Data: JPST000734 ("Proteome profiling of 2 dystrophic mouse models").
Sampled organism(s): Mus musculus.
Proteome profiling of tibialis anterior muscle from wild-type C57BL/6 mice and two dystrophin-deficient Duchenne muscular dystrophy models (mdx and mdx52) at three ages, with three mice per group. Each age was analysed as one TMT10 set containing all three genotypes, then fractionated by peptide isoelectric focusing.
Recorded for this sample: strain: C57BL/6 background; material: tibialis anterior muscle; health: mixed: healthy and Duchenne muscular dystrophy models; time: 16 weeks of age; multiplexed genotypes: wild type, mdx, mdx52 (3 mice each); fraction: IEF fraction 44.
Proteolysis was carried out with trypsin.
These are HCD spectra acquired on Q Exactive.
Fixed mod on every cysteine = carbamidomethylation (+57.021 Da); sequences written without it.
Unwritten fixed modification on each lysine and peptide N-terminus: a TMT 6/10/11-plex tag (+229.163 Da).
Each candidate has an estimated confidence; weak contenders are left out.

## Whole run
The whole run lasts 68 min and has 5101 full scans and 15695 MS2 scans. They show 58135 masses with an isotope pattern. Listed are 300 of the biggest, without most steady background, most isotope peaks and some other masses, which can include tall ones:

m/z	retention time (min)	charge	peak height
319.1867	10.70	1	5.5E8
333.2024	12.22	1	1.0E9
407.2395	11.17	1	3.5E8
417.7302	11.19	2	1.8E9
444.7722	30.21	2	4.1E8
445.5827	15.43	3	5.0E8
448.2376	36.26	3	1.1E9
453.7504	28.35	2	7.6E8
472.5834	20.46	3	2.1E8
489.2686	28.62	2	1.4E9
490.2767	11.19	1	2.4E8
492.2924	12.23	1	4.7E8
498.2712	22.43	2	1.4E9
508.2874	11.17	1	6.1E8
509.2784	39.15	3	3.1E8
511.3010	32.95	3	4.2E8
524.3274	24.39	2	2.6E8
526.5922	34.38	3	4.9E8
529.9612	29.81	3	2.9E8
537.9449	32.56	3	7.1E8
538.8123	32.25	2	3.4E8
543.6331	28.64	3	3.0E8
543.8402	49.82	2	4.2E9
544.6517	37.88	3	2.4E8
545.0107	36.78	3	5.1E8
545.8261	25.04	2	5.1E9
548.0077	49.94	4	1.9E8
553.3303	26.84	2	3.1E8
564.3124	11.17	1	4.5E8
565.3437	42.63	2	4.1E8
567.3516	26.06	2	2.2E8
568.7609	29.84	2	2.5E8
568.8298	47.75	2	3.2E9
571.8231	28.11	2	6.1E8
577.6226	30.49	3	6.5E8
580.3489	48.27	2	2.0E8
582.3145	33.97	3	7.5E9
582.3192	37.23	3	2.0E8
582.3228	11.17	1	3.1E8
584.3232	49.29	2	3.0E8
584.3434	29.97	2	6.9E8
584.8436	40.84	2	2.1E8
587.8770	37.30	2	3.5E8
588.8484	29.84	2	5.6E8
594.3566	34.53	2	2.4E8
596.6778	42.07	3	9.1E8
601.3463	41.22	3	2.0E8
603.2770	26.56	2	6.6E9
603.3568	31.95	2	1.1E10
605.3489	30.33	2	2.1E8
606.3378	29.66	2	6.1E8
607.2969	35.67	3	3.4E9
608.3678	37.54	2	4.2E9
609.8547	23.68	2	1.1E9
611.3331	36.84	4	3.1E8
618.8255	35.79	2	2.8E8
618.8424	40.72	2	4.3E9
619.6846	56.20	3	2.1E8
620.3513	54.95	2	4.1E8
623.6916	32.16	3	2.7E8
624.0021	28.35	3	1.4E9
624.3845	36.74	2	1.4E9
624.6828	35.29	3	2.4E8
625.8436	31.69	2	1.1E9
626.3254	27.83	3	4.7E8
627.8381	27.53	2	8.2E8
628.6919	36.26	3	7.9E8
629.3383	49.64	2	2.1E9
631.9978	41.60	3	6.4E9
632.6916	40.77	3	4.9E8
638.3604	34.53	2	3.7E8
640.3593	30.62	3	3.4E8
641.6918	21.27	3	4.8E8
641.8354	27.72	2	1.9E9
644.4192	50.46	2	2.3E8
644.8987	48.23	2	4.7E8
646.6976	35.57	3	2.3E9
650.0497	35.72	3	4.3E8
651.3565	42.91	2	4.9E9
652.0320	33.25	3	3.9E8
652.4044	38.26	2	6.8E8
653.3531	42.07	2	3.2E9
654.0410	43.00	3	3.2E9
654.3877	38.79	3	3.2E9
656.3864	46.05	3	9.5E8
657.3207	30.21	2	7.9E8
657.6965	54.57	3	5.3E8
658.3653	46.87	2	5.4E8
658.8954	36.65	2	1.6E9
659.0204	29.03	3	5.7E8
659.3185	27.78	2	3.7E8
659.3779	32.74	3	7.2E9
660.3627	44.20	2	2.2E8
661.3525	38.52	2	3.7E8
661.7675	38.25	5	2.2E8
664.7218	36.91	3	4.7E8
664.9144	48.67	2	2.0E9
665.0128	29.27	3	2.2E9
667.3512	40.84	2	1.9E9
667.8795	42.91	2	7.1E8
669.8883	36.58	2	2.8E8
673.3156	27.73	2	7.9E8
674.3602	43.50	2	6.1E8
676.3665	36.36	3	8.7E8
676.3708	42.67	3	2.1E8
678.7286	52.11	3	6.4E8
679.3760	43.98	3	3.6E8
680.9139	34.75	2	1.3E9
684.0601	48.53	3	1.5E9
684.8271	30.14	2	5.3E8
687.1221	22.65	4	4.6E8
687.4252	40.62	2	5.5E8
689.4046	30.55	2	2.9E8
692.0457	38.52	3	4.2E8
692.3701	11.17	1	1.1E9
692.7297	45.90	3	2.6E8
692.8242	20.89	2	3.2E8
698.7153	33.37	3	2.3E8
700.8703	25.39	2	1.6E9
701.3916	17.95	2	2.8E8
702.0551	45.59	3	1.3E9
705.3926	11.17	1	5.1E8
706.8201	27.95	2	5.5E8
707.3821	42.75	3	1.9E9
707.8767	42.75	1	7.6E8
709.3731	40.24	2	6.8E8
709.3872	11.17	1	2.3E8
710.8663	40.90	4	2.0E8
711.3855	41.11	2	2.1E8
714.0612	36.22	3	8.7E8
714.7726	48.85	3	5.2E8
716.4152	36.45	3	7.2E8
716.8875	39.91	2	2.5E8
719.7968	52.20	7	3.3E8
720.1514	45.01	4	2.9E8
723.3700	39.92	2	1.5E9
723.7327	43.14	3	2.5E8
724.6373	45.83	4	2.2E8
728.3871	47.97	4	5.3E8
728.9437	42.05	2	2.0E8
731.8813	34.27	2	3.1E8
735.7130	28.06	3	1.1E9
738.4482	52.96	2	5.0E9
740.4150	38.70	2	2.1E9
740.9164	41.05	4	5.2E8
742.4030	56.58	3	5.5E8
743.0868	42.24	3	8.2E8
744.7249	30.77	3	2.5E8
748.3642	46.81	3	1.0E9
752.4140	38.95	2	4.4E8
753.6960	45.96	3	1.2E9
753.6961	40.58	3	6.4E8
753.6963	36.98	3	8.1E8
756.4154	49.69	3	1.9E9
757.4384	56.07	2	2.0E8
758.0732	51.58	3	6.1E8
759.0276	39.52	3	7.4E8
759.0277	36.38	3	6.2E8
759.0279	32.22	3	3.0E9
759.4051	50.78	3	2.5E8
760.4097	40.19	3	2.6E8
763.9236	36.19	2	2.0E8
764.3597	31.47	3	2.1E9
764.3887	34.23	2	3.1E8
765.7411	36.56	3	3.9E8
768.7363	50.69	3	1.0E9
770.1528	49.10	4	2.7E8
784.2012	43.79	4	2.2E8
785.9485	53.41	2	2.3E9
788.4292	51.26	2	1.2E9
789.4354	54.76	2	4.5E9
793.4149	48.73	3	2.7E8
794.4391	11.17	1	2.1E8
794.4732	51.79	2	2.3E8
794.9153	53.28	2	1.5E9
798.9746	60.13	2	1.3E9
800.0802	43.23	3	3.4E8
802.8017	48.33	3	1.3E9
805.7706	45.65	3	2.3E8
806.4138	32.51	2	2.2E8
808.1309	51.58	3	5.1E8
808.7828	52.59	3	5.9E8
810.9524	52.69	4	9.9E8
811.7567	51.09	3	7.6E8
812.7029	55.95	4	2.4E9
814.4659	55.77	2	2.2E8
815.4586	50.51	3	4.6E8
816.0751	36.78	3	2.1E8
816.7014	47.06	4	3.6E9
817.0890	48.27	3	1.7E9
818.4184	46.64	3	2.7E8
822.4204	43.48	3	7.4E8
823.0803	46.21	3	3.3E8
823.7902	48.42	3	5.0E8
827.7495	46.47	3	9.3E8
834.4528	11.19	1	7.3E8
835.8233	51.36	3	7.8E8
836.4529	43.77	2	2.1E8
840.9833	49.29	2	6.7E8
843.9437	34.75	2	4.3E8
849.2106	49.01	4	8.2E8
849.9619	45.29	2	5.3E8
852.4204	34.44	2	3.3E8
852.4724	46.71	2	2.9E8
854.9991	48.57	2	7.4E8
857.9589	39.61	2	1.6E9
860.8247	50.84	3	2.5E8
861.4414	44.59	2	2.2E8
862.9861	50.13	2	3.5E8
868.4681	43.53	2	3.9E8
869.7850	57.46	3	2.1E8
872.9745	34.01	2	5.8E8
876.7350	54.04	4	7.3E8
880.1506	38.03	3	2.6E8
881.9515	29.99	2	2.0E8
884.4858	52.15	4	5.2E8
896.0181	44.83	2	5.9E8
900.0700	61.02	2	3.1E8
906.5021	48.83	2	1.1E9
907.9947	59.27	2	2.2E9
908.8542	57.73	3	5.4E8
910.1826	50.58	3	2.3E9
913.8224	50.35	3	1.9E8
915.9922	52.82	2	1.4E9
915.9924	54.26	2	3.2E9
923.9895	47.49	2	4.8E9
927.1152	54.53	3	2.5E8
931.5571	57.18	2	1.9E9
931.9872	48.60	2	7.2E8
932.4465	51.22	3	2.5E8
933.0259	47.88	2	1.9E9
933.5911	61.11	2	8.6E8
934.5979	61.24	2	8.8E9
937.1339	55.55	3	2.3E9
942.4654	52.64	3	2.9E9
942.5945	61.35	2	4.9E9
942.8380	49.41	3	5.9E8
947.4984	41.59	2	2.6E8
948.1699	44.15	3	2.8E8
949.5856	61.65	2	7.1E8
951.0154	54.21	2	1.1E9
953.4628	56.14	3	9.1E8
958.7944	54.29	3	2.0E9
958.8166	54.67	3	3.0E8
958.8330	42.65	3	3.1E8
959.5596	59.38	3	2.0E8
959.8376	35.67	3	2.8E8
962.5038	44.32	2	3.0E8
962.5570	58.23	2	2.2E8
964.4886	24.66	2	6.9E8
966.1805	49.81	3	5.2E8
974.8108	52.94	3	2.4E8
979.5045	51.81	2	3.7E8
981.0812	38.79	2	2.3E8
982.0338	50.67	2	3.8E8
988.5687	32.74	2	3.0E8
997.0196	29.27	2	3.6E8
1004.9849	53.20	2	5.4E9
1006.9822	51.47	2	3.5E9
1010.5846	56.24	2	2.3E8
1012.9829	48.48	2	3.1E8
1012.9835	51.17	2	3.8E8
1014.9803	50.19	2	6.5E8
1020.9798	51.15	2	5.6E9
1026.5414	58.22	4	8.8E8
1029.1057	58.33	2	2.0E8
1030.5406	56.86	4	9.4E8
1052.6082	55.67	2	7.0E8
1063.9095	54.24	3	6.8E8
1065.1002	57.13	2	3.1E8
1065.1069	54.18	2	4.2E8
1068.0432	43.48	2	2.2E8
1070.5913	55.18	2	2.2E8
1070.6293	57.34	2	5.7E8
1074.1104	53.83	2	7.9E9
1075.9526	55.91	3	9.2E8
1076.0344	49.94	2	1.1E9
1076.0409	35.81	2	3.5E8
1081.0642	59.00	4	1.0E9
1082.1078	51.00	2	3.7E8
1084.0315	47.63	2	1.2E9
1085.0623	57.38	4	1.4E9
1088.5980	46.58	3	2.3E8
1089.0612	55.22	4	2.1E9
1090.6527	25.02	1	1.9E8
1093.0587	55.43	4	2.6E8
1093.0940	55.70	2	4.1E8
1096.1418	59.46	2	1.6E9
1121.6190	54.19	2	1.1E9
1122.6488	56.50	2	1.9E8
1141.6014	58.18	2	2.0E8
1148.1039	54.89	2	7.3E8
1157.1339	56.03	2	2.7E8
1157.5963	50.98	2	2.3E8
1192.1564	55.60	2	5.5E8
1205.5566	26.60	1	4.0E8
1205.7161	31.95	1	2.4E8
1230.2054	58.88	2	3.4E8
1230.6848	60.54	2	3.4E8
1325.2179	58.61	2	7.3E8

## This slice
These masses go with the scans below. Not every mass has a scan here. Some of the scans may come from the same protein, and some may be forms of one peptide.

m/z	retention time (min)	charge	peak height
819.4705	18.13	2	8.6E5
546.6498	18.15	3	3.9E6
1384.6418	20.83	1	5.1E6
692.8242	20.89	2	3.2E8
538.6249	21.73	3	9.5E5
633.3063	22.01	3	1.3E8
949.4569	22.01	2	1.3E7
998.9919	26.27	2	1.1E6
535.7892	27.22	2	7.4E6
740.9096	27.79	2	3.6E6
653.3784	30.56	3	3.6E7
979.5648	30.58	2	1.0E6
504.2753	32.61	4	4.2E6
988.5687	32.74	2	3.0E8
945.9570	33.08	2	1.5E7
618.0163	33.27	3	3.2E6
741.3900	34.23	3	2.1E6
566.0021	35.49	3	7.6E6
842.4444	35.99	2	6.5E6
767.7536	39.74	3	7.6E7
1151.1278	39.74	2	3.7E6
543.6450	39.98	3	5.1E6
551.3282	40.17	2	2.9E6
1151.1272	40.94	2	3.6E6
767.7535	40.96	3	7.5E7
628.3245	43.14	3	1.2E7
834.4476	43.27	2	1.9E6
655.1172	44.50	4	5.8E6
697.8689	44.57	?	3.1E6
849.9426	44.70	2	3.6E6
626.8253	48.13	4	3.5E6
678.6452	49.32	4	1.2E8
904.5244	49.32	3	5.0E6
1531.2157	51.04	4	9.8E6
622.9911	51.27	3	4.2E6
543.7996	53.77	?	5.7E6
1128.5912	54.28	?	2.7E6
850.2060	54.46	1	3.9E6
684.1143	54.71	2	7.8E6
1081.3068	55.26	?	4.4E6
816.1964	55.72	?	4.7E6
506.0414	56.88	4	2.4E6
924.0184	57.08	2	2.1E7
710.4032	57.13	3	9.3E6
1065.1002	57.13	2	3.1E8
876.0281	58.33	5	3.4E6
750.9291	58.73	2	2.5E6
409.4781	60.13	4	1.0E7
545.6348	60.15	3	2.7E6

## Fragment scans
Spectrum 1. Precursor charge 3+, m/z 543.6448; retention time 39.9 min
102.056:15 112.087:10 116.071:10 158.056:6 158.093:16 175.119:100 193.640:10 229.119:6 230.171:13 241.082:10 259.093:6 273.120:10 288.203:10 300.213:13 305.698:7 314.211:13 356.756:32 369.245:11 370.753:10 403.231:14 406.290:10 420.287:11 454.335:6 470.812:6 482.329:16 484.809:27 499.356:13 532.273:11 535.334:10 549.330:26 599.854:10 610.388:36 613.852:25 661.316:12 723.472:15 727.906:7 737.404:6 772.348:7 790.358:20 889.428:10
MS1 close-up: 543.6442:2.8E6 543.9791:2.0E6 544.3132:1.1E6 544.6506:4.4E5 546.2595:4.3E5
Best match: RIQLVEEELDR (0.99)
Explained peaks:
mz,ion
102.056,imm. E
112.087,imm. R-NH3
158.093,y1-NH3
175.119,y1
193.640,b1++
229.119,VE internal
230.171,cleaved tag
241.082,EE-H2O internal
259.093,EE internal
273.120,y2-NH3
305.698,b3-NH3++
314.211,b3++
370.753,b4++
403.231,y3
420.287,b5++
482.329,b2-NH3
484.809,b6++
499.356,b2
532.273,y4
549.330,b7++
610.388,b3-NH3
613.852,b8++
661.316,y5
723.472,b4-NH3
727.906,b10++
772.348,y6-H2O
790.358,y6
889.428,y7

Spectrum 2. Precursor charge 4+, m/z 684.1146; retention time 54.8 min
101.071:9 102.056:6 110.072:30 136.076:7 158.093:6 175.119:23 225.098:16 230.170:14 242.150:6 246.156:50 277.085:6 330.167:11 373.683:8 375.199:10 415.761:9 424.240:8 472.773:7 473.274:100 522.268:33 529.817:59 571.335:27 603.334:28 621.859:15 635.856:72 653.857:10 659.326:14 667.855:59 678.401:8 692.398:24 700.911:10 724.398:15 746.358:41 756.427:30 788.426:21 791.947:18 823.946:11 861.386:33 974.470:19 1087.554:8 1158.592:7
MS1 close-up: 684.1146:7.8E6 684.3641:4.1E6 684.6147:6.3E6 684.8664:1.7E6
Best match: QN(+0.98)KDLM(+15.99)ELQALIDSHFEAR (0.50) or Q(+0.98)NKDLM(+15.99)ELQALIDSHFEAR (0.45)
The peaks do not settle the modification site.
Explained peaks, taking the likeliest candidate:
mz,ion
101.071,imm. Q
102.056,imm. E
110.072,imm. H
158.093,y1-NH3
175.119,y1
225.098,SH internal
230.170,cleaved tag
242.150,LQ internal
246.156,y2
277.085,M(+15.99)E internal
330.167,y5++
373.683,y6++
375.199,y3
415.761,b3++
473.274,b4++
522.268,y4
529.817,b5++
603.334,b6++
659.326,y5
667.855,b7++
724.398,b8++
746.358,y6
788.426,b9++
823.946,b10++
861.386,y7
974.470,y8
1087.554,y9
1158.592,y10

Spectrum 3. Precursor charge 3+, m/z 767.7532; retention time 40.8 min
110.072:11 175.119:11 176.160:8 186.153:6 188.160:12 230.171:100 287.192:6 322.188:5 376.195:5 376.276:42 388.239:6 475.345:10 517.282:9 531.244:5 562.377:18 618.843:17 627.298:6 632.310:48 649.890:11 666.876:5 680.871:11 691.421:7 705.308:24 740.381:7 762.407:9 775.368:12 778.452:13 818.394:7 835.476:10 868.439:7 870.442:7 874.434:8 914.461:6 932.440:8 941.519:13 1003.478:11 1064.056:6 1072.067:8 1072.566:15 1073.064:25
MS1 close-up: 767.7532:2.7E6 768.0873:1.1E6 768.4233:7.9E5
Best match: GTEDE(+14.02)VEKYSESVK (0.90)
Explained peaks:
mz,ion
230.171,cleaved tag
287.192,b1
376.276,y1
388.239,b2
475.345,y2
517.282,b3
562.377,y3
632.310,b4
649.890,y7++
680.871,b8++
691.421,y4
762.407,b9++
775.368,b5
778.452,y5
835.476,y10++
870.442,b11++
874.434,b6
941.519,y6
1003.478,b7

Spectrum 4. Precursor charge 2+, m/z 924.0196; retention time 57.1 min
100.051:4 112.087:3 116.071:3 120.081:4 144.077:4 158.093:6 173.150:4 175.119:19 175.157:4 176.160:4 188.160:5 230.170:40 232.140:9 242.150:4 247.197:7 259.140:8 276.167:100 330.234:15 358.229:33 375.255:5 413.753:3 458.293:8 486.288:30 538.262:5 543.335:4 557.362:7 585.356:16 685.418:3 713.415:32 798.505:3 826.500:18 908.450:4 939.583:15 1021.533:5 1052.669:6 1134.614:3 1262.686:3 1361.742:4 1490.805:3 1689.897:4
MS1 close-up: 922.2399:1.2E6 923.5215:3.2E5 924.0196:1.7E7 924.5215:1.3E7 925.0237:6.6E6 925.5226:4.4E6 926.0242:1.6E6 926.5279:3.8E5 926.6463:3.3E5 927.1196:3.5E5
Best match: QQVQILLQEFDTR (0.99)
Explained peaks:
mz,ion
112.087,imm. R-NH3
120.081,imm. F
158.093,y1-NH3
175.119,y1
230.170,cleaved tag
242.150,QI internal
259.140,y2-NH3
276.167,y2
330.234,a1
358.229,b1
458.293,a2
486.288,b2
538.262,y4
557.362,a3
585.356,b3
685.418,a4
713.415,b4
798.505,a5
826.500,b5
908.450,y7
939.583,b6
1021.533,y8
1052.669,b7
1134.614,y9
1262.686,y10
1361.742,y11

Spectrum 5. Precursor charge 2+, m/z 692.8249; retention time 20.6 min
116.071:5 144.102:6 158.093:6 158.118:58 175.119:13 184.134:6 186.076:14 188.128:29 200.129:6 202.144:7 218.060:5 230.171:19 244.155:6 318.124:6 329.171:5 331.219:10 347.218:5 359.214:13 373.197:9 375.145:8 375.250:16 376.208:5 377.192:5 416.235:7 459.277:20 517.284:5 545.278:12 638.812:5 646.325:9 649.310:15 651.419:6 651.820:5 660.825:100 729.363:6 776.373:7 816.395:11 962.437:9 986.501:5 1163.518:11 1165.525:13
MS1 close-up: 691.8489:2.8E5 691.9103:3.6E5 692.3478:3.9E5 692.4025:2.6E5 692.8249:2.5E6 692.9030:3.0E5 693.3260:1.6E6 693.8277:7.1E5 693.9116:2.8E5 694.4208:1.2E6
Best match: EGETM(+15.99)SLGCR (0.99)
Explained peaks:
mz,ion
158.093,y1-NH3
175.119,y1
230.171,cleaved tag
318.124,y2-NH3
331.219,a1
359.214,b1
375.145,y3-NH3
416.235,b2
517.284,a3
545.278,b3
646.325,b4
660.825,parent-CH4SO++
729.363,b5-CH4SO
776.373,y7-CH4SO
816.395,b6-CH4SO
962.437,y9-CH4SO
986.501,b8-CH4SO

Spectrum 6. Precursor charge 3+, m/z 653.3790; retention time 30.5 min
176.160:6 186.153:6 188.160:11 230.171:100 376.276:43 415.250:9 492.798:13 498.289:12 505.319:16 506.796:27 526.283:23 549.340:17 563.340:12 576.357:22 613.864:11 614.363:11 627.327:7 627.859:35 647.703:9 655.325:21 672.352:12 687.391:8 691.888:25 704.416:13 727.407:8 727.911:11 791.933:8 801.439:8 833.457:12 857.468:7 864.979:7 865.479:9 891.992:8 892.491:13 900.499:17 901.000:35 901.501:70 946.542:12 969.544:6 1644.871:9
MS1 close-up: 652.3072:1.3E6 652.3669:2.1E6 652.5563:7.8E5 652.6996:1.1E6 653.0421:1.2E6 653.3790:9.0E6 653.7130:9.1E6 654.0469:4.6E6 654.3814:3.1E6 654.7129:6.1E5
Best match: D(-18.01)AQEKLEQAEK (0.85) or anything else (0.15)
Explained peaks:
mz,ion
230.171,cleaved tag
376.276,y1
498.289,a3
505.319,y2
506.796,b5++
526.283,b3
563.340,b6++
576.357,y3
627.327,a4
627.859,b7++
647.703,parent-NH3+++
655.325,b4
687.391,y4-NH3
691.888,b8++
704.416,y4
727.407,b9++
727.911,b9++ isotope
791.933,b10++
833.457,y5
946.542,y6

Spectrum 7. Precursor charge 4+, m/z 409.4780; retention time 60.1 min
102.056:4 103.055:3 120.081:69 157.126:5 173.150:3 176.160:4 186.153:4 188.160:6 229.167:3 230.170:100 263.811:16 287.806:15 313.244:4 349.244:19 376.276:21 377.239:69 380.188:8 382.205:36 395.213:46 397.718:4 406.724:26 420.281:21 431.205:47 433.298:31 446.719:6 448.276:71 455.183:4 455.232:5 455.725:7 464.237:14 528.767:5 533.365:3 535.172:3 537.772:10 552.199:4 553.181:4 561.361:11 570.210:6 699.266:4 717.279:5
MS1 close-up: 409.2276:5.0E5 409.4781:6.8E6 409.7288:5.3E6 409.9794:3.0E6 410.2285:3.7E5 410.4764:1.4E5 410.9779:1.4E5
Best match: FALFDLVEGK plus a calcium ion in place of two protons (+37.947 Da), site not determined (0.90)
Explained peaks:
mz,ion
120.081,imm. F
230.170,cleaved tag
349.244,a1
376.276,y1
377.239,b1
397.718,y5-H2O++
406.724,y5++
420.281,a2
433.298,y2
448.276,b2
455.232,y6-H2O++
455.725,y6-NH3++
464.237,y6++
528.767,y7-H2O++
533.365,a3
537.772,y7++
561.361,b3

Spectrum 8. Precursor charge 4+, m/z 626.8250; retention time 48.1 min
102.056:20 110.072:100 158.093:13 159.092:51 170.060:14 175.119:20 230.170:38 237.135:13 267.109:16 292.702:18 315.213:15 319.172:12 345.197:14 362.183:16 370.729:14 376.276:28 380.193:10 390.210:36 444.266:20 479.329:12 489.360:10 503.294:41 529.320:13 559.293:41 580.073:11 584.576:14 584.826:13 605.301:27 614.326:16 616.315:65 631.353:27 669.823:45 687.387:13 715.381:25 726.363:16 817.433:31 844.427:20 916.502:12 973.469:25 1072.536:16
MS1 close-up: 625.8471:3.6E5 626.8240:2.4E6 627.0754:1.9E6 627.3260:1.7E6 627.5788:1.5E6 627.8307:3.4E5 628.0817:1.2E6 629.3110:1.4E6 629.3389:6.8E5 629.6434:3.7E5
Best match: DVDGVEEVHELHVWQLAGSR (0.99)
Explained peaks:
mz,ion
102.056,imm. E
110.072,imm. H
158.093,y1-NH3
159.092,imm. W
175.119,y1
230.170,cleaved tag
237.135,VH internal
267.109,HE internal
319.172,y3
345.197,b1
362.183,HEL-H2O internal
380.193,HEL internal
390.210,y4
444.266,b2
503.294,y5
559.293,b3
605.301,b9++
614.326,y6-NH3
616.315,b4
631.353,y6
669.823,b10++
687.387,a5
715.381,b5
726.363,b11++
817.433,y7
844.427,b6
916.502,y8
973.469,b7
1072.536,b8

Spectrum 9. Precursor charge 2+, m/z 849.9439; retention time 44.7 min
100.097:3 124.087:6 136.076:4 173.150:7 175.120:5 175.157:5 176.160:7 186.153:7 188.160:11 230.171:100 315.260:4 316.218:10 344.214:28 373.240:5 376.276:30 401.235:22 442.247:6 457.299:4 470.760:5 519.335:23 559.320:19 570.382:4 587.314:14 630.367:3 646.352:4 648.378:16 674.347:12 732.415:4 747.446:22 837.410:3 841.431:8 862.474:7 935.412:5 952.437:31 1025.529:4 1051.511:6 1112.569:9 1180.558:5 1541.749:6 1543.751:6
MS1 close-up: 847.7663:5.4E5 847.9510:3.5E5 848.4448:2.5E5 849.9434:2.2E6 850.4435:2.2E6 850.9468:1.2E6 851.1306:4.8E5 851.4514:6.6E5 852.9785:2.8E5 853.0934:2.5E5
Best match: NGWSYDVEE(+14.02)K (0.90)
Explained peaks:
mz,ion
136.076,imm. Y
230.171,cleaved tag
316.218,a1
344.214,b1
373.240,a2
376.276,y1
401.235,b2
519.335,y2
559.320,a3
587.314,b3
630.367,y3-H2O
646.352,a4
648.378,y3
674.347,b4
747.446,y4
837.410,b5
841.431,parent-NH3++
862.474,y5
935.412,b6-NH3
952.437,b6
1025.529,y6
1051.511,b7
1112.569,y7
1180.558,b8

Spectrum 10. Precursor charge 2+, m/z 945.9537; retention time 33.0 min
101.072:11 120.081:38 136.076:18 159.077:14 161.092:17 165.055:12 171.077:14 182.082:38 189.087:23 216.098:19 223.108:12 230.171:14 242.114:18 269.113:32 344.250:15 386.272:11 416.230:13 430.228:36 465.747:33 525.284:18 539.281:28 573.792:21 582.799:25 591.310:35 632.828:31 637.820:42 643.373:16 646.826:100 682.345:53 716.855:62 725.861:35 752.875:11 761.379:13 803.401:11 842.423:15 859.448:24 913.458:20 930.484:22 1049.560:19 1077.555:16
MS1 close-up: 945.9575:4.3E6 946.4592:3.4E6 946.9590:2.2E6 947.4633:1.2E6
Best match: RQESEAFSQASATSY (0.99)
Explained peaks:
mz,ion
101.072,imm. Q
120.081,imm. F
136.076,imm. Y
159.077,AS internal
161.092,TS-CO internal
171.077,TS-H2O internal
182.082,y1
189.087,TS internal
216.098,SQ internal
230.171,cleaved tag
269.113,y2
386.272,b1
539.281,b7++
573.792,b8-H2O++
582.799,b8++
637.820,b9-H2O++
643.373,b3
646.826,b9++
682.345,b10++
716.855,b11-H2O++
725.861,b11++
761.379,b12++
842.423,b5-NH3
859.448,b5
913.458,b6-NH3
930.484,b6
1049.560,a7
1077.555,b7

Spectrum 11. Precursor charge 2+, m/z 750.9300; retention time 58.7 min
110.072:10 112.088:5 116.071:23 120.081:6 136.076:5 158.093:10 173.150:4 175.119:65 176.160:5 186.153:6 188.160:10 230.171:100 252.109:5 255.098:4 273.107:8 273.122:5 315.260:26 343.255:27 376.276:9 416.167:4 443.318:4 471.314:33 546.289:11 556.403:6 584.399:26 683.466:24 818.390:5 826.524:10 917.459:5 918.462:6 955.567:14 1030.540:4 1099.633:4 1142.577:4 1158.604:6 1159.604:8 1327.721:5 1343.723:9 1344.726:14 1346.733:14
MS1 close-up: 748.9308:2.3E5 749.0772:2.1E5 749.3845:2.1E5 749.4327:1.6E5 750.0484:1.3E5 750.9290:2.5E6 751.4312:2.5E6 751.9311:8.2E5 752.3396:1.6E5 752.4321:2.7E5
Best match: IQLVE(+14.02)EE(+14.02)LDR (0.80) or anything else (0.20)
Explained peaks:
mz,ion
112.088,imm. R-NH3
158.093,y1-NH3
175.119,y1
230.171,cleaved tag
255.098,E(+14.02)E-H2O internal
273.107,E(+14.02)E internal
273.122,y2-NH3
315.260,a1
343.255,b1
416.167,E(+14.02)EE(+14.02) internal
443.318,a2
471.314,b2
546.289,y4
556.403,a3
584.399,b3
683.466,b4
818.390,y6
826.524,b5
917.459,y7
955.567,b6
1030.540,y8
1158.604,y9
1159.604,y9 isotope

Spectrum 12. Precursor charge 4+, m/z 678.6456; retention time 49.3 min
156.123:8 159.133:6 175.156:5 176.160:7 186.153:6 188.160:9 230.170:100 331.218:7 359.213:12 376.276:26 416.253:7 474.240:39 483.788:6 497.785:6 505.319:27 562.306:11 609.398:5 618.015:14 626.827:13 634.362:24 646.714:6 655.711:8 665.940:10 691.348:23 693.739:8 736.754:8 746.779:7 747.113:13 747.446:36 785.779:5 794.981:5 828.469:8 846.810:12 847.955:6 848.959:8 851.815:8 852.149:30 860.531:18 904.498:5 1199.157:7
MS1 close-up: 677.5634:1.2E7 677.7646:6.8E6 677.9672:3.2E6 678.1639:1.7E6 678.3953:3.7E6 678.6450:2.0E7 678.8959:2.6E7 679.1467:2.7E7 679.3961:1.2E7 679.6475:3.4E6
Best match: EDKYEEEIKLLEEK (0.99)
Explained peaks:
mz,ion
230.170,cleaved tag
331.218,a1
359.213,b1
376.276,y1
416.253,b3++
474.240,b2
497.785,b4++
505.319,y2
562.306,b5++
609.398,y6++
618.015,b9+++
626.827,b6++
634.362,y3
655.711,b10+++
665.940,y7++
691.348,b7++
746.779,y12+++
747.113,y12+++ isotope
747.446,y4
794.981,y9++
860.531,y5

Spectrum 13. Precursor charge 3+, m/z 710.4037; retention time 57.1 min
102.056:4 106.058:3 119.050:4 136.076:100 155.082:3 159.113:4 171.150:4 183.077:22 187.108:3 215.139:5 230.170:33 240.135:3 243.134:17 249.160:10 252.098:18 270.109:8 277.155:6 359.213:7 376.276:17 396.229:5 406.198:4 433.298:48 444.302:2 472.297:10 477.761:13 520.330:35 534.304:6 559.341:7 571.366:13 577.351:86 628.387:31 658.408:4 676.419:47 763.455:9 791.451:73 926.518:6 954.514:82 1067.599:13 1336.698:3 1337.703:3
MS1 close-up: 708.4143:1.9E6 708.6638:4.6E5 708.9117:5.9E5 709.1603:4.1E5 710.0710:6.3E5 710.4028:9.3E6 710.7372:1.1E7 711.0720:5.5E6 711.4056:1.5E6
Best match: ELVGYYIEASVVGSGK (0.99)
Explained peaks:
mz,ion
102.056,imm. E
136.076,imm. Y
159.113,SV-CO internal
187.108,SV internal
215.139,IE-CO internal
230.170,cleaved tag
243.134,IE internal
249.160,YI-CO internal
277.155,YI internal
359.213,b1
376.276,y1
406.198,YIE internal
433.298,y2
444.302,a2
472.297,b2
520.330,y3
559.341,y4-H2O
571.366,b3
577.351,y4
628.387,b4
658.408,y5-H2O
676.419,y5
763.455,a5
791.451,b5
926.518,a6
954.514,b6
1067.599,b7
1336.698,b10-H2O
1337.703,b10-H2O isotope

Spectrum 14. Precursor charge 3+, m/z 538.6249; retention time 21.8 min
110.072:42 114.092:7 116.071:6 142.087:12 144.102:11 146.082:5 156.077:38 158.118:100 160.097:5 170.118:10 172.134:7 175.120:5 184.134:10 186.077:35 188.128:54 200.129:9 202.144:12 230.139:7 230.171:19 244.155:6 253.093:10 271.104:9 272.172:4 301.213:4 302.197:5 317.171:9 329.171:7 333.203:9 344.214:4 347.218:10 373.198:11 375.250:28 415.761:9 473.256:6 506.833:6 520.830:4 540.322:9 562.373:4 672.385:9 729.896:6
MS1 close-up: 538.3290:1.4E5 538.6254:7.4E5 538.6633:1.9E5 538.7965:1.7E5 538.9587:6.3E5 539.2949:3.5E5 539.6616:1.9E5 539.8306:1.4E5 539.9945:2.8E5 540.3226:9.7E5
Best match: NEKPLTSDDH (0.99)
Explained peaks:
mz,ion
110.072,imm. H
156.077,y1
230.171,cleaved tag
253.093,y2-H2O
271.104,y2
344.214,b1
415.761,b3++
473.256,b2
520.830,b5++
672.385,b8++
729.896,b9++

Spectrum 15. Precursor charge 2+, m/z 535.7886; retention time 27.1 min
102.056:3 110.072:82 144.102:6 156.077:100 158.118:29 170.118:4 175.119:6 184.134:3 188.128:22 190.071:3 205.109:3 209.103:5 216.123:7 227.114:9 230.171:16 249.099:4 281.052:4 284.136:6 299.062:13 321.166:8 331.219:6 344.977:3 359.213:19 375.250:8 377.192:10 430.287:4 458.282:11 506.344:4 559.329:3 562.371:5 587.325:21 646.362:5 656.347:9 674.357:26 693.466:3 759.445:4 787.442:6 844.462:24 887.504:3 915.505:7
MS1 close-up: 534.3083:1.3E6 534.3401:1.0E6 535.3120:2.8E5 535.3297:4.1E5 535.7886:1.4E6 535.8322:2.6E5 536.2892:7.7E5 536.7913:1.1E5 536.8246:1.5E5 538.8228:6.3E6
Best match: EVESIGAH (0.99)
Explained peaks:
mz,ion
102.056,imm. E
110.072,imm. H
156.077,y1
209.103,y2-H2O
227.114,y2
230.171,cleaved tag
284.136,y3
331.219,a1
359.213,b1
430.287,a2
458.282,b2
559.329,a3
587.325,b3
646.362,a4
656.347,b4-H2O
674.357,b4
759.445,a5
787.442,b5
844.462,b6
887.504,a7
915.505,b7

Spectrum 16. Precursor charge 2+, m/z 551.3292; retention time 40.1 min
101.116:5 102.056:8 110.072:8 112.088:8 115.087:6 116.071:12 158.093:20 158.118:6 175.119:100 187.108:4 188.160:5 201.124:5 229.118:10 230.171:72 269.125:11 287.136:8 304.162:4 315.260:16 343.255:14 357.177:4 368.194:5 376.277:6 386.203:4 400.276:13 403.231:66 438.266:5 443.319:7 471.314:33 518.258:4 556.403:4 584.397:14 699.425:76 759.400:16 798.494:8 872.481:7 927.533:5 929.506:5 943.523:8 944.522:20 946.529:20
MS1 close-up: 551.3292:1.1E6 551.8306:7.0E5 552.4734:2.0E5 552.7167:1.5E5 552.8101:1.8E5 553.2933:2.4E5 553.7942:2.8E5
Best match: LGAIDVER (0.99)
Explained peaks:
mz,ion
102.056,imm. E
112.088,imm. R-NH3
158.093,y1-NH3
175.119,y1
201.124,ID-CO internal
229.118,ID internal
230.171,cleaved tag
287.136,y2-NH3
304.162,y2
315.260,a1
343.255,b1
357.177,GAID internal
386.203,y3-NH3
400.276,b2
403.231,y3
443.319,a3
471.314,b3
518.258,y4
556.403,a4
584.397,b4
699.425,b5
759.400,y7
798.494,b6
927.533,b7

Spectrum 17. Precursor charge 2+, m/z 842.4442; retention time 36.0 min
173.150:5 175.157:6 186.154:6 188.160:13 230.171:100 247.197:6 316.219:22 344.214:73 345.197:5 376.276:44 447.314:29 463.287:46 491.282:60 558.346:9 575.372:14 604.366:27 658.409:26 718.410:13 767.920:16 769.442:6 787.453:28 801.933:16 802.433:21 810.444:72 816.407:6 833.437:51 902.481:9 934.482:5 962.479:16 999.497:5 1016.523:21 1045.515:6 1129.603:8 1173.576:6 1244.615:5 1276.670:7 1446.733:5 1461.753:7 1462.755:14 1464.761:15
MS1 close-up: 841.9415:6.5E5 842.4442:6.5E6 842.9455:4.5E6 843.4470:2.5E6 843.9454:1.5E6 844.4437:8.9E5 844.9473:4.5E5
Best match: NFINDEM(+15.99)QAK (0.99)
Explained peaks:
mz,ion
230.171,cleaved tag
316.219,a1
344.214,b1
376.276,y1
447.314,y2
463.287,a2
491.282,b2
558.346,y3-NH3
575.372,y3
604.366,b3
658.409,y4-CH4SO
718.410,b4
787.453,y5-CH4SO
810.444,parent-CH4SO++
816.407,b5-NH3
833.437,b5
902.481,y6-CH4SO
934.482,a6
962.479,b6
1016.523,y7-CH4SO
1045.515,b7-CH4SO
1129.603,y8-CH4SO
1173.576,b8-CH4SO
1244.615,b9-CH4SO
1276.670,y9-CH4SO

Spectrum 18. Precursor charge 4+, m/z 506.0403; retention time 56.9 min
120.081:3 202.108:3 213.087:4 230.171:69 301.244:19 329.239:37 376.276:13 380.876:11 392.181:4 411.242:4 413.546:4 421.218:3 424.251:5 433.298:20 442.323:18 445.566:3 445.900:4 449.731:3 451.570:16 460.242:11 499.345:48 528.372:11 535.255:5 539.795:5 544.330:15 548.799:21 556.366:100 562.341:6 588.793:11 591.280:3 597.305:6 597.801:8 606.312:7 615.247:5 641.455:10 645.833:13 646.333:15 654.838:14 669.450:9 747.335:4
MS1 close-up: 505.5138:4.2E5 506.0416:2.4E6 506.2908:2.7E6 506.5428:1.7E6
Best match: VLGGLPDVVTIQEGK + a calcium ion in place of two protons (+37.947 Da) (site open) (0.90)
Explained peaks:
mz,ion
213.087,PD internal
230.171,cleaved tag
301.244,a1
329.239,b1
376.276,y1
421.218,y5++
433.298,y2
442.323,b2
499.345,b3
528.372,a4
556.366,b4
641.455,a5
669.450,b5

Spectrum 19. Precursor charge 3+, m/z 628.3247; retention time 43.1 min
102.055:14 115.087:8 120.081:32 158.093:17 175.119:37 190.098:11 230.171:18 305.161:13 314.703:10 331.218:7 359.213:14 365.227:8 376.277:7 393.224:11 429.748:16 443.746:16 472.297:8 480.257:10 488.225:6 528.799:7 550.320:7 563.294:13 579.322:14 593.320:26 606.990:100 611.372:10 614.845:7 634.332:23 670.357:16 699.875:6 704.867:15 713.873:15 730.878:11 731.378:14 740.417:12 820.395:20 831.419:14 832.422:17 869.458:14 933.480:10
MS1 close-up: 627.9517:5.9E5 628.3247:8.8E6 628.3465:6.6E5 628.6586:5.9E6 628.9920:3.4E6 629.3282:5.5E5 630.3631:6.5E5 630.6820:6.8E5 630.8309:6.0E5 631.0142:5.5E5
Best match: ELREELGEAM(+15.99)SAFR (0.99)
Explained peaks:
mz,ion
102.055,imm. E
120.081,imm. F
158.093,y1-NH3
175.119,y1
230.171,cleaved tag
305.161,y2-NH3
314.703,b3++
331.218,a1
359.213,b1
393.224,y3
443.746,b5++
472.297,b2
480.257,y4
528.799,b7++
563.294,y5-CH4SO
593.320,b8++
606.990,parent-CH4SO+++
611.372,b3-NH3
634.332,y6-CH4SO
740.417,b4-NH3
820.395,y8-CH4SO
869.458,b5-NH3
933.480,y9-CH4SO

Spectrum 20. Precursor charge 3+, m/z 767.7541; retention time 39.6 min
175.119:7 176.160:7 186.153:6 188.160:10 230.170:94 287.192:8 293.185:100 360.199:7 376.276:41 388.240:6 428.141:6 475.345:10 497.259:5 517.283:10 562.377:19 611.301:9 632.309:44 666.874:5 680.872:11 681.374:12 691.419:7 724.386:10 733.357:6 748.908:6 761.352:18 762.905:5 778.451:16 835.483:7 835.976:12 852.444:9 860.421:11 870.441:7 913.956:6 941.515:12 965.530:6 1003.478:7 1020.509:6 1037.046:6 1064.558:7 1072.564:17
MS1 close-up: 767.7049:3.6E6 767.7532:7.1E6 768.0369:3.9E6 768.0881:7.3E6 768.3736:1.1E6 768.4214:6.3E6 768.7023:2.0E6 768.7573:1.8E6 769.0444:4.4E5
The same precursor as scan 3. A modification may sit on another residue here, which would move the fragments between the two sites. Shared peaks include scan 3's b11++, y1, y2, y3, y4, y5, y6 and y10++.
Best match: GTEDEVE(+14.02)KYSESVK (0.90)
Explained peaks:
mz,ion
230.170,cleaved tag
287.192,b1
376.276,y1
388.240,b2
475.345,y2
517.283,b3
562.377,y3
632.309,b4
680.872,b8++
681.374,b8++ isotope
691.419,y4
733.357,a5
761.352,b5
778.451,y5
835.483,y10++
860.421,b6
870.441,b11++
913.956,b12++
941.515,y6
1003.478,b7

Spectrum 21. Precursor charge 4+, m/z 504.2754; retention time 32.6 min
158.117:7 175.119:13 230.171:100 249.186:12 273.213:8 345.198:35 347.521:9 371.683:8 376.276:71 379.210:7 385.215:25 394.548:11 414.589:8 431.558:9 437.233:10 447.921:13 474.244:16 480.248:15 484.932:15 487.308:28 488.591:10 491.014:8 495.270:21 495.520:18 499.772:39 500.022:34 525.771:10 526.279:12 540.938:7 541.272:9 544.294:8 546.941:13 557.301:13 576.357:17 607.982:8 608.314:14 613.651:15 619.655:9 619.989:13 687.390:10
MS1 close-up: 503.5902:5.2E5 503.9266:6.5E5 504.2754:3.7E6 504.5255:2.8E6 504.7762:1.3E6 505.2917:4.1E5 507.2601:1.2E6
Best match: DAQEKLEQAEK, carrying a calcium ion in place of two protons (+37.947 Da) at an undetermined site (0.90)
Explained peaks:
mz,ion
230.171,cleaved tag
345.198,b1
376.276,y1
447.921,y7+++
487.308,y2-H2O
499.772,parent-H2O++++
500.022,parent-NH3++++
526.279,b3-H2O
544.294,b3
557.301,y10+++
576.357,y3
687.390,y4-NH3

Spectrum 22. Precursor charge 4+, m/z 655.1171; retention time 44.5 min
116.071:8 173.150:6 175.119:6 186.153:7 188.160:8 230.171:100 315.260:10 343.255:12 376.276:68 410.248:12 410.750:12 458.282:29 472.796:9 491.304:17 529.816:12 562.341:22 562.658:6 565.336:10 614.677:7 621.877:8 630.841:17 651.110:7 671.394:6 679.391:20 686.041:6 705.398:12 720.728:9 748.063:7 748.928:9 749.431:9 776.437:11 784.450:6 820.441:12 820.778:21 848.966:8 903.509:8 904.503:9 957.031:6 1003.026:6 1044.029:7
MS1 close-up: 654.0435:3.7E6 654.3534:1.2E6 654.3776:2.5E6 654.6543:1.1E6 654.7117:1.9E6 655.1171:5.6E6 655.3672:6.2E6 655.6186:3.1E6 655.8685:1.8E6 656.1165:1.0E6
Best match: LDKENAIDRAEQAE(+14.02)ADK (0.45) or LDKENALDRAEQAE(+14.02)ADK (0.45)
The I/L forms fit the peaks equally well.
Explained peaks, taking the likeliest candidate:
mz,ion
230.171,cleaved tag
315.260,a1
343.255,b1
376.276,y1
458.282,b2
472.796,b4++
491.304,y2
529.816,b5++
562.341,y3
565.336,b6++
614.677,b12+++
621.877,b7++
630.841,y9++
679.391,b8++
686.041,b14+++
705.398,y4
720.728,y15+++
748.063,b16+++
748.928,b9-NH3++
749.431,b9-NH3++ isotope
776.437,y5
784.450,b10-NH3++
848.966,b11-NH3++
904.503,y6
957.031,b13++

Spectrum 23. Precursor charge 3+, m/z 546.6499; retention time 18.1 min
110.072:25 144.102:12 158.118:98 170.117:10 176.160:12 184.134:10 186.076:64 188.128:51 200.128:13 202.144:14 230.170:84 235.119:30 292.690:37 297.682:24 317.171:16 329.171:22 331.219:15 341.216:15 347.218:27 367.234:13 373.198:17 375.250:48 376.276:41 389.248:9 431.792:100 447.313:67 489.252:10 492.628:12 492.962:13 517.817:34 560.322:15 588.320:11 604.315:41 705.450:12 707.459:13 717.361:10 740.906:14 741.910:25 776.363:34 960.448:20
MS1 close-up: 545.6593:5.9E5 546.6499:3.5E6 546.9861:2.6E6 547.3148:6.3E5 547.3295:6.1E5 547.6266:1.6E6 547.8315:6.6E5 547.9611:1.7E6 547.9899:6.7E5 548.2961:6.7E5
Best match: TSADGN(+0.98)EKK (0.95)
Explained peaks:
mz,ion
230.170,cleaved tag
331.219,b1
376.276,y1
431.792,y3++
517.817,y5++
604.315,b4
776.363,b6

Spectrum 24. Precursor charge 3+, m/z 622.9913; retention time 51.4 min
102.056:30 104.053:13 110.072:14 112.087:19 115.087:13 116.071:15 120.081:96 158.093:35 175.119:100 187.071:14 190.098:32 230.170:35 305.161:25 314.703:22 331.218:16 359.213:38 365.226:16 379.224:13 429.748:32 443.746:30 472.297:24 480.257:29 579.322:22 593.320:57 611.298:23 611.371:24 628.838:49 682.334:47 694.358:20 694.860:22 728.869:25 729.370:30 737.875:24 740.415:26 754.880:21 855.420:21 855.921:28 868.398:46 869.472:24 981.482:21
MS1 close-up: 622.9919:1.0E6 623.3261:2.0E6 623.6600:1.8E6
Relative to scan 19, this peptide measures about 16.00 Da lighter. Recurring here: that scan's b1, b2, b3++, b5++, b8++, y1 and y4.
Best match: ELREELGEAMSAFR (0.99)
Explained peaks:
mz,ion
102.056,imm. E
104.053,imm. M
112.087,imm. R-NH3
120.081,imm. F
158.093,y1-NH3
175.119,y1
187.071,GE internal
230.170,cleaved tag
305.161,y2-NH3
314.703,b3++
331.218,a1
359.213,b1
379.224,b4++
443.746,b5++
472.297,b2
480.257,y4
593.320,b8++
611.298,y5
611.371,b3-NH3
628.838,b9++
682.334,y6
694.358,b10++
694.860,b10++ isotope
728.869,b11-H2O++
729.370,b11-H2O++ isotope
737.875,b11++
740.415,b4-NH3
754.880,y13++
868.398,y8
981.482,y9

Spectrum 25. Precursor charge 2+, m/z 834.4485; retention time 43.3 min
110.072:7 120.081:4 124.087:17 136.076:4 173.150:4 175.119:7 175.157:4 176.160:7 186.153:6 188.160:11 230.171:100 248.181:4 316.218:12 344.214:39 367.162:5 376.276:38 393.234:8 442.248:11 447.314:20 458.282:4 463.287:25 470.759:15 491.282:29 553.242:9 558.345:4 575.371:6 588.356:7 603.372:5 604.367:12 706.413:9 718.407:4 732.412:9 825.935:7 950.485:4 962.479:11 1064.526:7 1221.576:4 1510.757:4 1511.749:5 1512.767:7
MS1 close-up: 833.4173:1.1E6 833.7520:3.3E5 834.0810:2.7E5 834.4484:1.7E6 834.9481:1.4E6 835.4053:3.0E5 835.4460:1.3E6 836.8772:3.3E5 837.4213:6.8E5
Against scan 17, the neutral mass is about 15.99 Da lighter. Shared peaks include that scan's b1, b2, b3, b4, b6, y1, y2 and y3.
Best match: NFINDEMQAK (0.99)
Explained peaks:
mz,ion
120.081,imm. F
230.171,cleaved tag
316.218,a1
344.214,b1
376.276,y1
447.314,y2
463.287,a2
491.282,b2
558.345,y3-NH3
575.371,y3
604.367,b3
706.413,y4
718.407,b4
825.935,parent-NH3++
950.485,y6
962.479,b6
1064.526,y7
1221.576,b8

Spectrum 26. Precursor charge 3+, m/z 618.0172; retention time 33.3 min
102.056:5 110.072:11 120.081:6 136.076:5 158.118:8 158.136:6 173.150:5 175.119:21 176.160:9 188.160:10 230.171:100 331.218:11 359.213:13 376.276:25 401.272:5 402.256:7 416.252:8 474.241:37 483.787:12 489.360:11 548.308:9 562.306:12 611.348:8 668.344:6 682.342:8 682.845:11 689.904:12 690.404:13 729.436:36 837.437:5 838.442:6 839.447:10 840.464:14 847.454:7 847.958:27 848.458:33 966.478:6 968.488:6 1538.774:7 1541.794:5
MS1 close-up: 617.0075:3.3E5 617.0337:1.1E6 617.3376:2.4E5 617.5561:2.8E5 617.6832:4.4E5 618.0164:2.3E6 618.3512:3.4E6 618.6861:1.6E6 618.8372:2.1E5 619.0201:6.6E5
Best match: EDKYEE(-18.01)EIK (0.45) or EDKYEEE(-18.01)IK (0.45)
The peaks do not settle the modification site.
Explained peaks, taking the likeliest candidate:
mz,ion
102.056,imm. E
136.076,imm. Y
230.171,cleaved tag
331.218,a1
359.213,b1
376.276,y1
416.252,b3++
474.241,b2
489.360,y2
562.306,b5++
682.342,b7++
682.845,b7++ isotope
689.904,y7++
690.404,y7++ isotope
729.436,y4
840.464,y5-H2O

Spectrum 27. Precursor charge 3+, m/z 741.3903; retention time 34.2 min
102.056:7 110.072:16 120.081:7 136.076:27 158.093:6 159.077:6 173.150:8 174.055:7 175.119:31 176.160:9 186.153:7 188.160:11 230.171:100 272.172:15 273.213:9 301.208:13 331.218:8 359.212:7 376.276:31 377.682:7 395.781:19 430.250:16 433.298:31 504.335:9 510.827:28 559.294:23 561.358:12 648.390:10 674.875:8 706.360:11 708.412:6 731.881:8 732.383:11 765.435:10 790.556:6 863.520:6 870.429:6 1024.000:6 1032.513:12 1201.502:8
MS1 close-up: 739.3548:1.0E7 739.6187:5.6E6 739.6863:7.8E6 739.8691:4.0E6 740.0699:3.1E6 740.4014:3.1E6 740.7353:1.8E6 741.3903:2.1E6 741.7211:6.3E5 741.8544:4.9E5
Best match: no reliable match

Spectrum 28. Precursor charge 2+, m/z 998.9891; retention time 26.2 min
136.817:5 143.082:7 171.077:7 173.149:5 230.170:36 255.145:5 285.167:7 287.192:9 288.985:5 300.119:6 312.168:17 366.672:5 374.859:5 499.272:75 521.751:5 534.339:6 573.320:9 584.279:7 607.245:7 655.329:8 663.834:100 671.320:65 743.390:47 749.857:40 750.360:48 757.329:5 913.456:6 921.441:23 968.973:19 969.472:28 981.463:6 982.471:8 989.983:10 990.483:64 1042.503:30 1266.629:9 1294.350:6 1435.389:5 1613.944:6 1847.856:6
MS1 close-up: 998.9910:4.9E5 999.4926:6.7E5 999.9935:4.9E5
Best match: unidentified

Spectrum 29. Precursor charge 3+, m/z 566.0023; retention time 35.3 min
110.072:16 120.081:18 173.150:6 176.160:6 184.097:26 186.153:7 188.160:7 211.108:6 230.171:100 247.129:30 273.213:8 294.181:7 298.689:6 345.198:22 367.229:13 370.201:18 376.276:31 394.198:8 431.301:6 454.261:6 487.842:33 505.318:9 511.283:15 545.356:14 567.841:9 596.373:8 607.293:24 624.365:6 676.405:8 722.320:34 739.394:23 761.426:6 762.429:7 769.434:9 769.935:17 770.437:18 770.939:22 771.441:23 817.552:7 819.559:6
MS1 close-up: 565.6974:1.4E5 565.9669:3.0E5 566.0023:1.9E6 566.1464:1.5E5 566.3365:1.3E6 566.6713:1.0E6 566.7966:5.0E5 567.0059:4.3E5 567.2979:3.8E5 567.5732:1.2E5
Best match: DFDDIQKK (0.99)
Explained peaks:
mz,ion
120.081,imm. F
230.171,cleaved tag
345.198,b1
376.276,y1
431.301,y3++
487.842,y4++
545.356,y5++
607.293,b3
676.405,y7++
722.320,b4

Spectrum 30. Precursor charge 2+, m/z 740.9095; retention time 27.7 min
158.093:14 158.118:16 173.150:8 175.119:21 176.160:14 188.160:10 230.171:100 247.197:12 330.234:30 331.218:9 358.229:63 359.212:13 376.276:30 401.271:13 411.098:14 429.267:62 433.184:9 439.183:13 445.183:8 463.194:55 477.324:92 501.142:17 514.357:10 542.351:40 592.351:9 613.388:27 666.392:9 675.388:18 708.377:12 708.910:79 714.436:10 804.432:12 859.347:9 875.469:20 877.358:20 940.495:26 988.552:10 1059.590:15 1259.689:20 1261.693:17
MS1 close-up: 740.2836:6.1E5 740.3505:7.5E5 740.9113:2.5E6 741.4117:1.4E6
Best match: QALAEM(+15.99)DTK (0.99)
Explained peaks:
mz,ion
230.171,cleaved tag
330.234,a1
358.229,b1
376.276,y1
401.271,a2
429.267,b2
477.324,y2
514.357,a3
542.351,b3
592.351,y3
613.388,b4
675.388,y4-CH4SO
708.910,parent-CH4SO++
804.432,y5-CH4SO
875.469,y6-CH4SO
940.495,b7-CH4SO
988.552,y7-CH4SO
1059.590,y8-CH4SO

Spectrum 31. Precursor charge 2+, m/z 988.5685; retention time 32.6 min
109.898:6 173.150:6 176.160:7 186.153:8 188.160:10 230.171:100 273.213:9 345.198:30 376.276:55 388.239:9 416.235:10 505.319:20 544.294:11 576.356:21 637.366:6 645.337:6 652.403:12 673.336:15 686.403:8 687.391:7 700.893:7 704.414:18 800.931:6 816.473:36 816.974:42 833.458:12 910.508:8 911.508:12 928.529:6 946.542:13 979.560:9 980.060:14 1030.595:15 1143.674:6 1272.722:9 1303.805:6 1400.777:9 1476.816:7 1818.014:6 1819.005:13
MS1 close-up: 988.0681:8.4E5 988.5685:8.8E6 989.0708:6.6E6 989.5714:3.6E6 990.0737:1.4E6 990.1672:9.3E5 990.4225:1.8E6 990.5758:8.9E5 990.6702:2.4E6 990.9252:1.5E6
Relative to scan 6, the neutral mass is about 18.01 Da heavier. Shared peaks include scan 6's y1, y2, y3, y4, y5 and y6. Moved by the same mass, divided by the ion's charge: scan 6's b3 to 544.294, b4 to 673.336, b8++ to 700.893, b10++ to 800.931.
Best match: DAQEKLEQAEK (0.99)
Explained peaks:
mz,ion
230.171,cleaved tag
345.198,b1
376.276,y1
388.239,a2
416.235,b2
505.319,y2
544.294,b3
576.356,y3
645.337,a4
652.403,y7++
673.336,b4
686.403,y4-H2O
687.391,y4-NH3
700.893,b8++
704.414,y4
800.931,b10++
816.473,y10++
816.974,y10++ isotope
833.458,y5
928.529,y6-H2O
946.542,y6
979.560,parent-H2O++
980.060,parent-NH3++
1030.595,b5
1143.674,b6
1272.722,b7
1303.805,y7
1400.777,b8

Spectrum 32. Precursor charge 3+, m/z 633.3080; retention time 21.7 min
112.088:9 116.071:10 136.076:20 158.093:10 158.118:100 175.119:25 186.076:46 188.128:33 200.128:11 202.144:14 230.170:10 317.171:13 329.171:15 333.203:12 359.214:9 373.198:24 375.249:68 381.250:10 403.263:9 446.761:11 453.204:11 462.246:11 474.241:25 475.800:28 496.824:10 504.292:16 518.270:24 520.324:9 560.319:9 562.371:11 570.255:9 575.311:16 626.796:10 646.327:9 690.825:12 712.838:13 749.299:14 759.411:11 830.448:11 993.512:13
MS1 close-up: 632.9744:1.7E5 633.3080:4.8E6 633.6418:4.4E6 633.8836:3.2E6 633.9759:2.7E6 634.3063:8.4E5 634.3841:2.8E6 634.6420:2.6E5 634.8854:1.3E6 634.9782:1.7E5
Best match: EDCDRYALQSQQR (0.99)
Explained peaks:
mz,ion
112.088,imm. R-NH3
136.076,imm. Y
158.093,y1-NH3
175.119,y1
230.170,cleaved tag
359.214,b1
453.204,b5++
474.241,b2
504.292,RYAL internal
518.270,y4
570.255,b7++
575.311,y9++
626.796,b8++
646.327,y5
690.825,b9++
712.838,y11++
749.299,b4
759.411,y6
830.448,y7
993.512,y8

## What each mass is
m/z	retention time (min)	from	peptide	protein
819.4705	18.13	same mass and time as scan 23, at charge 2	TSADGN(+0.98)EKK	Ywhag
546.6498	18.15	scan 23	TSADGN(+0.98)EKK	Ywhag
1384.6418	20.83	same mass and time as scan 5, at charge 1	EGETM(+15.99)SLGCR	Myom1
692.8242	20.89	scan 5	EGETM(+15.99)SLGCR	Myom1
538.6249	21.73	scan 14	NEKPLTSDDH	Myom1
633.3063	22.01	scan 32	EDCDRYALQSQQR	Acaa2
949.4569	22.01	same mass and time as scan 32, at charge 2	EDCDRYALQSQQR	Acaa2
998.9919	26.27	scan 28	unlabelled	-
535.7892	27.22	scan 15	EVESIGAH	Uqcrc1
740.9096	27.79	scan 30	QALAEM(+15.99)DTK	Dst
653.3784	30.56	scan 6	D(-18.01)AQEKLEQAEK	Tpm2
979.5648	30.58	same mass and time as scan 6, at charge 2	D(-18.01)AQEKLEQAEK	Tpm2
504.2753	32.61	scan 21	DAQEKLEQAEK with a calcium ion in place of two protons (+37.947 Da) (unlocalised)	Tpm2
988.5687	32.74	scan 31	DAQEKLEQAEK	Tpm2
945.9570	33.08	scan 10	RQESEAFSQASATSY	Myom1
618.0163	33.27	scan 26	EDKYEE(-18.01)EIK (site uncertain)	Tpm2 (or a close relative)
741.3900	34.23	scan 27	unlabelled	-
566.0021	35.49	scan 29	DFDDIQKK	Tnnt3
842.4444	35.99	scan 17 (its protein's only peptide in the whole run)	NFINDEM(+15.99)QAK	Pcmtd1 (rests on one peptide)
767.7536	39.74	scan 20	GTEDEVE(+14.02)KYSESVK	Tpm2
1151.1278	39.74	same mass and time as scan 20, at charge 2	GTEDEVE(+14.02)KYSESVK	Tpm2
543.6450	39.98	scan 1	RIQLVEEELDR	Tpm2 (or a close relative)
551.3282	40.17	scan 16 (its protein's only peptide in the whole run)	LGAIDVER	Atp7a (rests on one peptide)
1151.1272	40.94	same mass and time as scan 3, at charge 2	GTEDE(+14.02)VEKYSESVK	Tpm2
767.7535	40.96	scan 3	GTEDE(+14.02)VEKYSESVK	Tpm2
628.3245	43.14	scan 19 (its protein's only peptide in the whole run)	ELREELGEAM(+15.99)SAFR	Nudt16 (rests on one peptide)
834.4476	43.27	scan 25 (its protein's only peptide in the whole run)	NFINDEMQAK	Pcmtd1 (rests on one peptide)
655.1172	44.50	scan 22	LDKENAIDRAEQAE(+14.02)ADK (I or L uncertain)	Tpm2 (or a close relative)
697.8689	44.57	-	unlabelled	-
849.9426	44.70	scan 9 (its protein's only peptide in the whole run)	NGWSYDVEE(+14.02)K	Ndufs4 (rests on one peptide)
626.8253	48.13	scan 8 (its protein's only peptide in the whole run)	DVDGVEEVHELHVWQLAGSR	Slc30a1 (rests on one peptide)
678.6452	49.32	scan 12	EDKYEEEIKLLEEK	Tpm2
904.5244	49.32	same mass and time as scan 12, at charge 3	EDKYEEEIKLLEEK	Tpm2
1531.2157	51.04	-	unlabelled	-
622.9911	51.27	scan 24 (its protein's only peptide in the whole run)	ELREELGEAMSAFR	Nudt16 (rests on one peptide)
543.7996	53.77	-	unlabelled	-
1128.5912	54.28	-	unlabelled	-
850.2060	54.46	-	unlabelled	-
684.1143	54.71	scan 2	QN(+0.98)KDLM(+15.99)ELQALIDSHFEAR (site uncertain)	Tnnt3
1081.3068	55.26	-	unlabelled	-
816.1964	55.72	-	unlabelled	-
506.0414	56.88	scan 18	VLGGLPDVVTIQEGK with a calcium ion in place of two protons (+37.947 Da); the site is not settled	Myom1
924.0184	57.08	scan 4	QQVQILLQEFDTR	Dst
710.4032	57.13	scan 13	ELVGYYIEASVVGSGK	Myom1
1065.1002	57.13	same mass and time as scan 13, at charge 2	ELVGYYIEASVVGSGK	Myom1
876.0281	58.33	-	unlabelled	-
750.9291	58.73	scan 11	IQLVE(+14.02)EE(+14.02)LDR (uncertain)	Tpm2 (or a close relative), if the peptide is right
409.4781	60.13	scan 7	FALFDLVEGK, carrying a calcium ion in place of two protons (+37.947 Da) at an undetermined site	Myom1
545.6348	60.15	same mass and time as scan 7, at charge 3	FALFDLVEGK, carrying a calcium ion in place of two protons (+37.947 Da) at an undetermined site	Myom1

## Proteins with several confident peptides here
- Scans 1, 3, 6, 12, 20, 21, 22, 26 and 31: 6 peptides of Tropomyosin beta chain (Tpm2, P58774). These scans cover residues 13-29, 52-76, 91-101 and 218-231 of its 284 residues. 3 of the peptides could also come from a close relative. Scan 11 may belong here too.
- Scans 2 and 29: 2 peptides of Troponin T, fast skeletal muscle (Tnnt3, Q9QZ47). These scans cover residues 69-76 and 78-96 of its 272 residues.
- Scans 4 and 30: 2 peptides of Dystonin (Dst, Q91ZU6). These scans cover residues 4528-4536 and 4597-4609 of its 7393 residues.
- Scans 5, 7, 10, 13, 14 and 18: 6 peptides of Myomesin-1 (Myom1, Q62234). These scans cover residues 55-69, 398-407, 677-686, 747-762, 1556-1570 and 1591-1600 of its 1667 residues.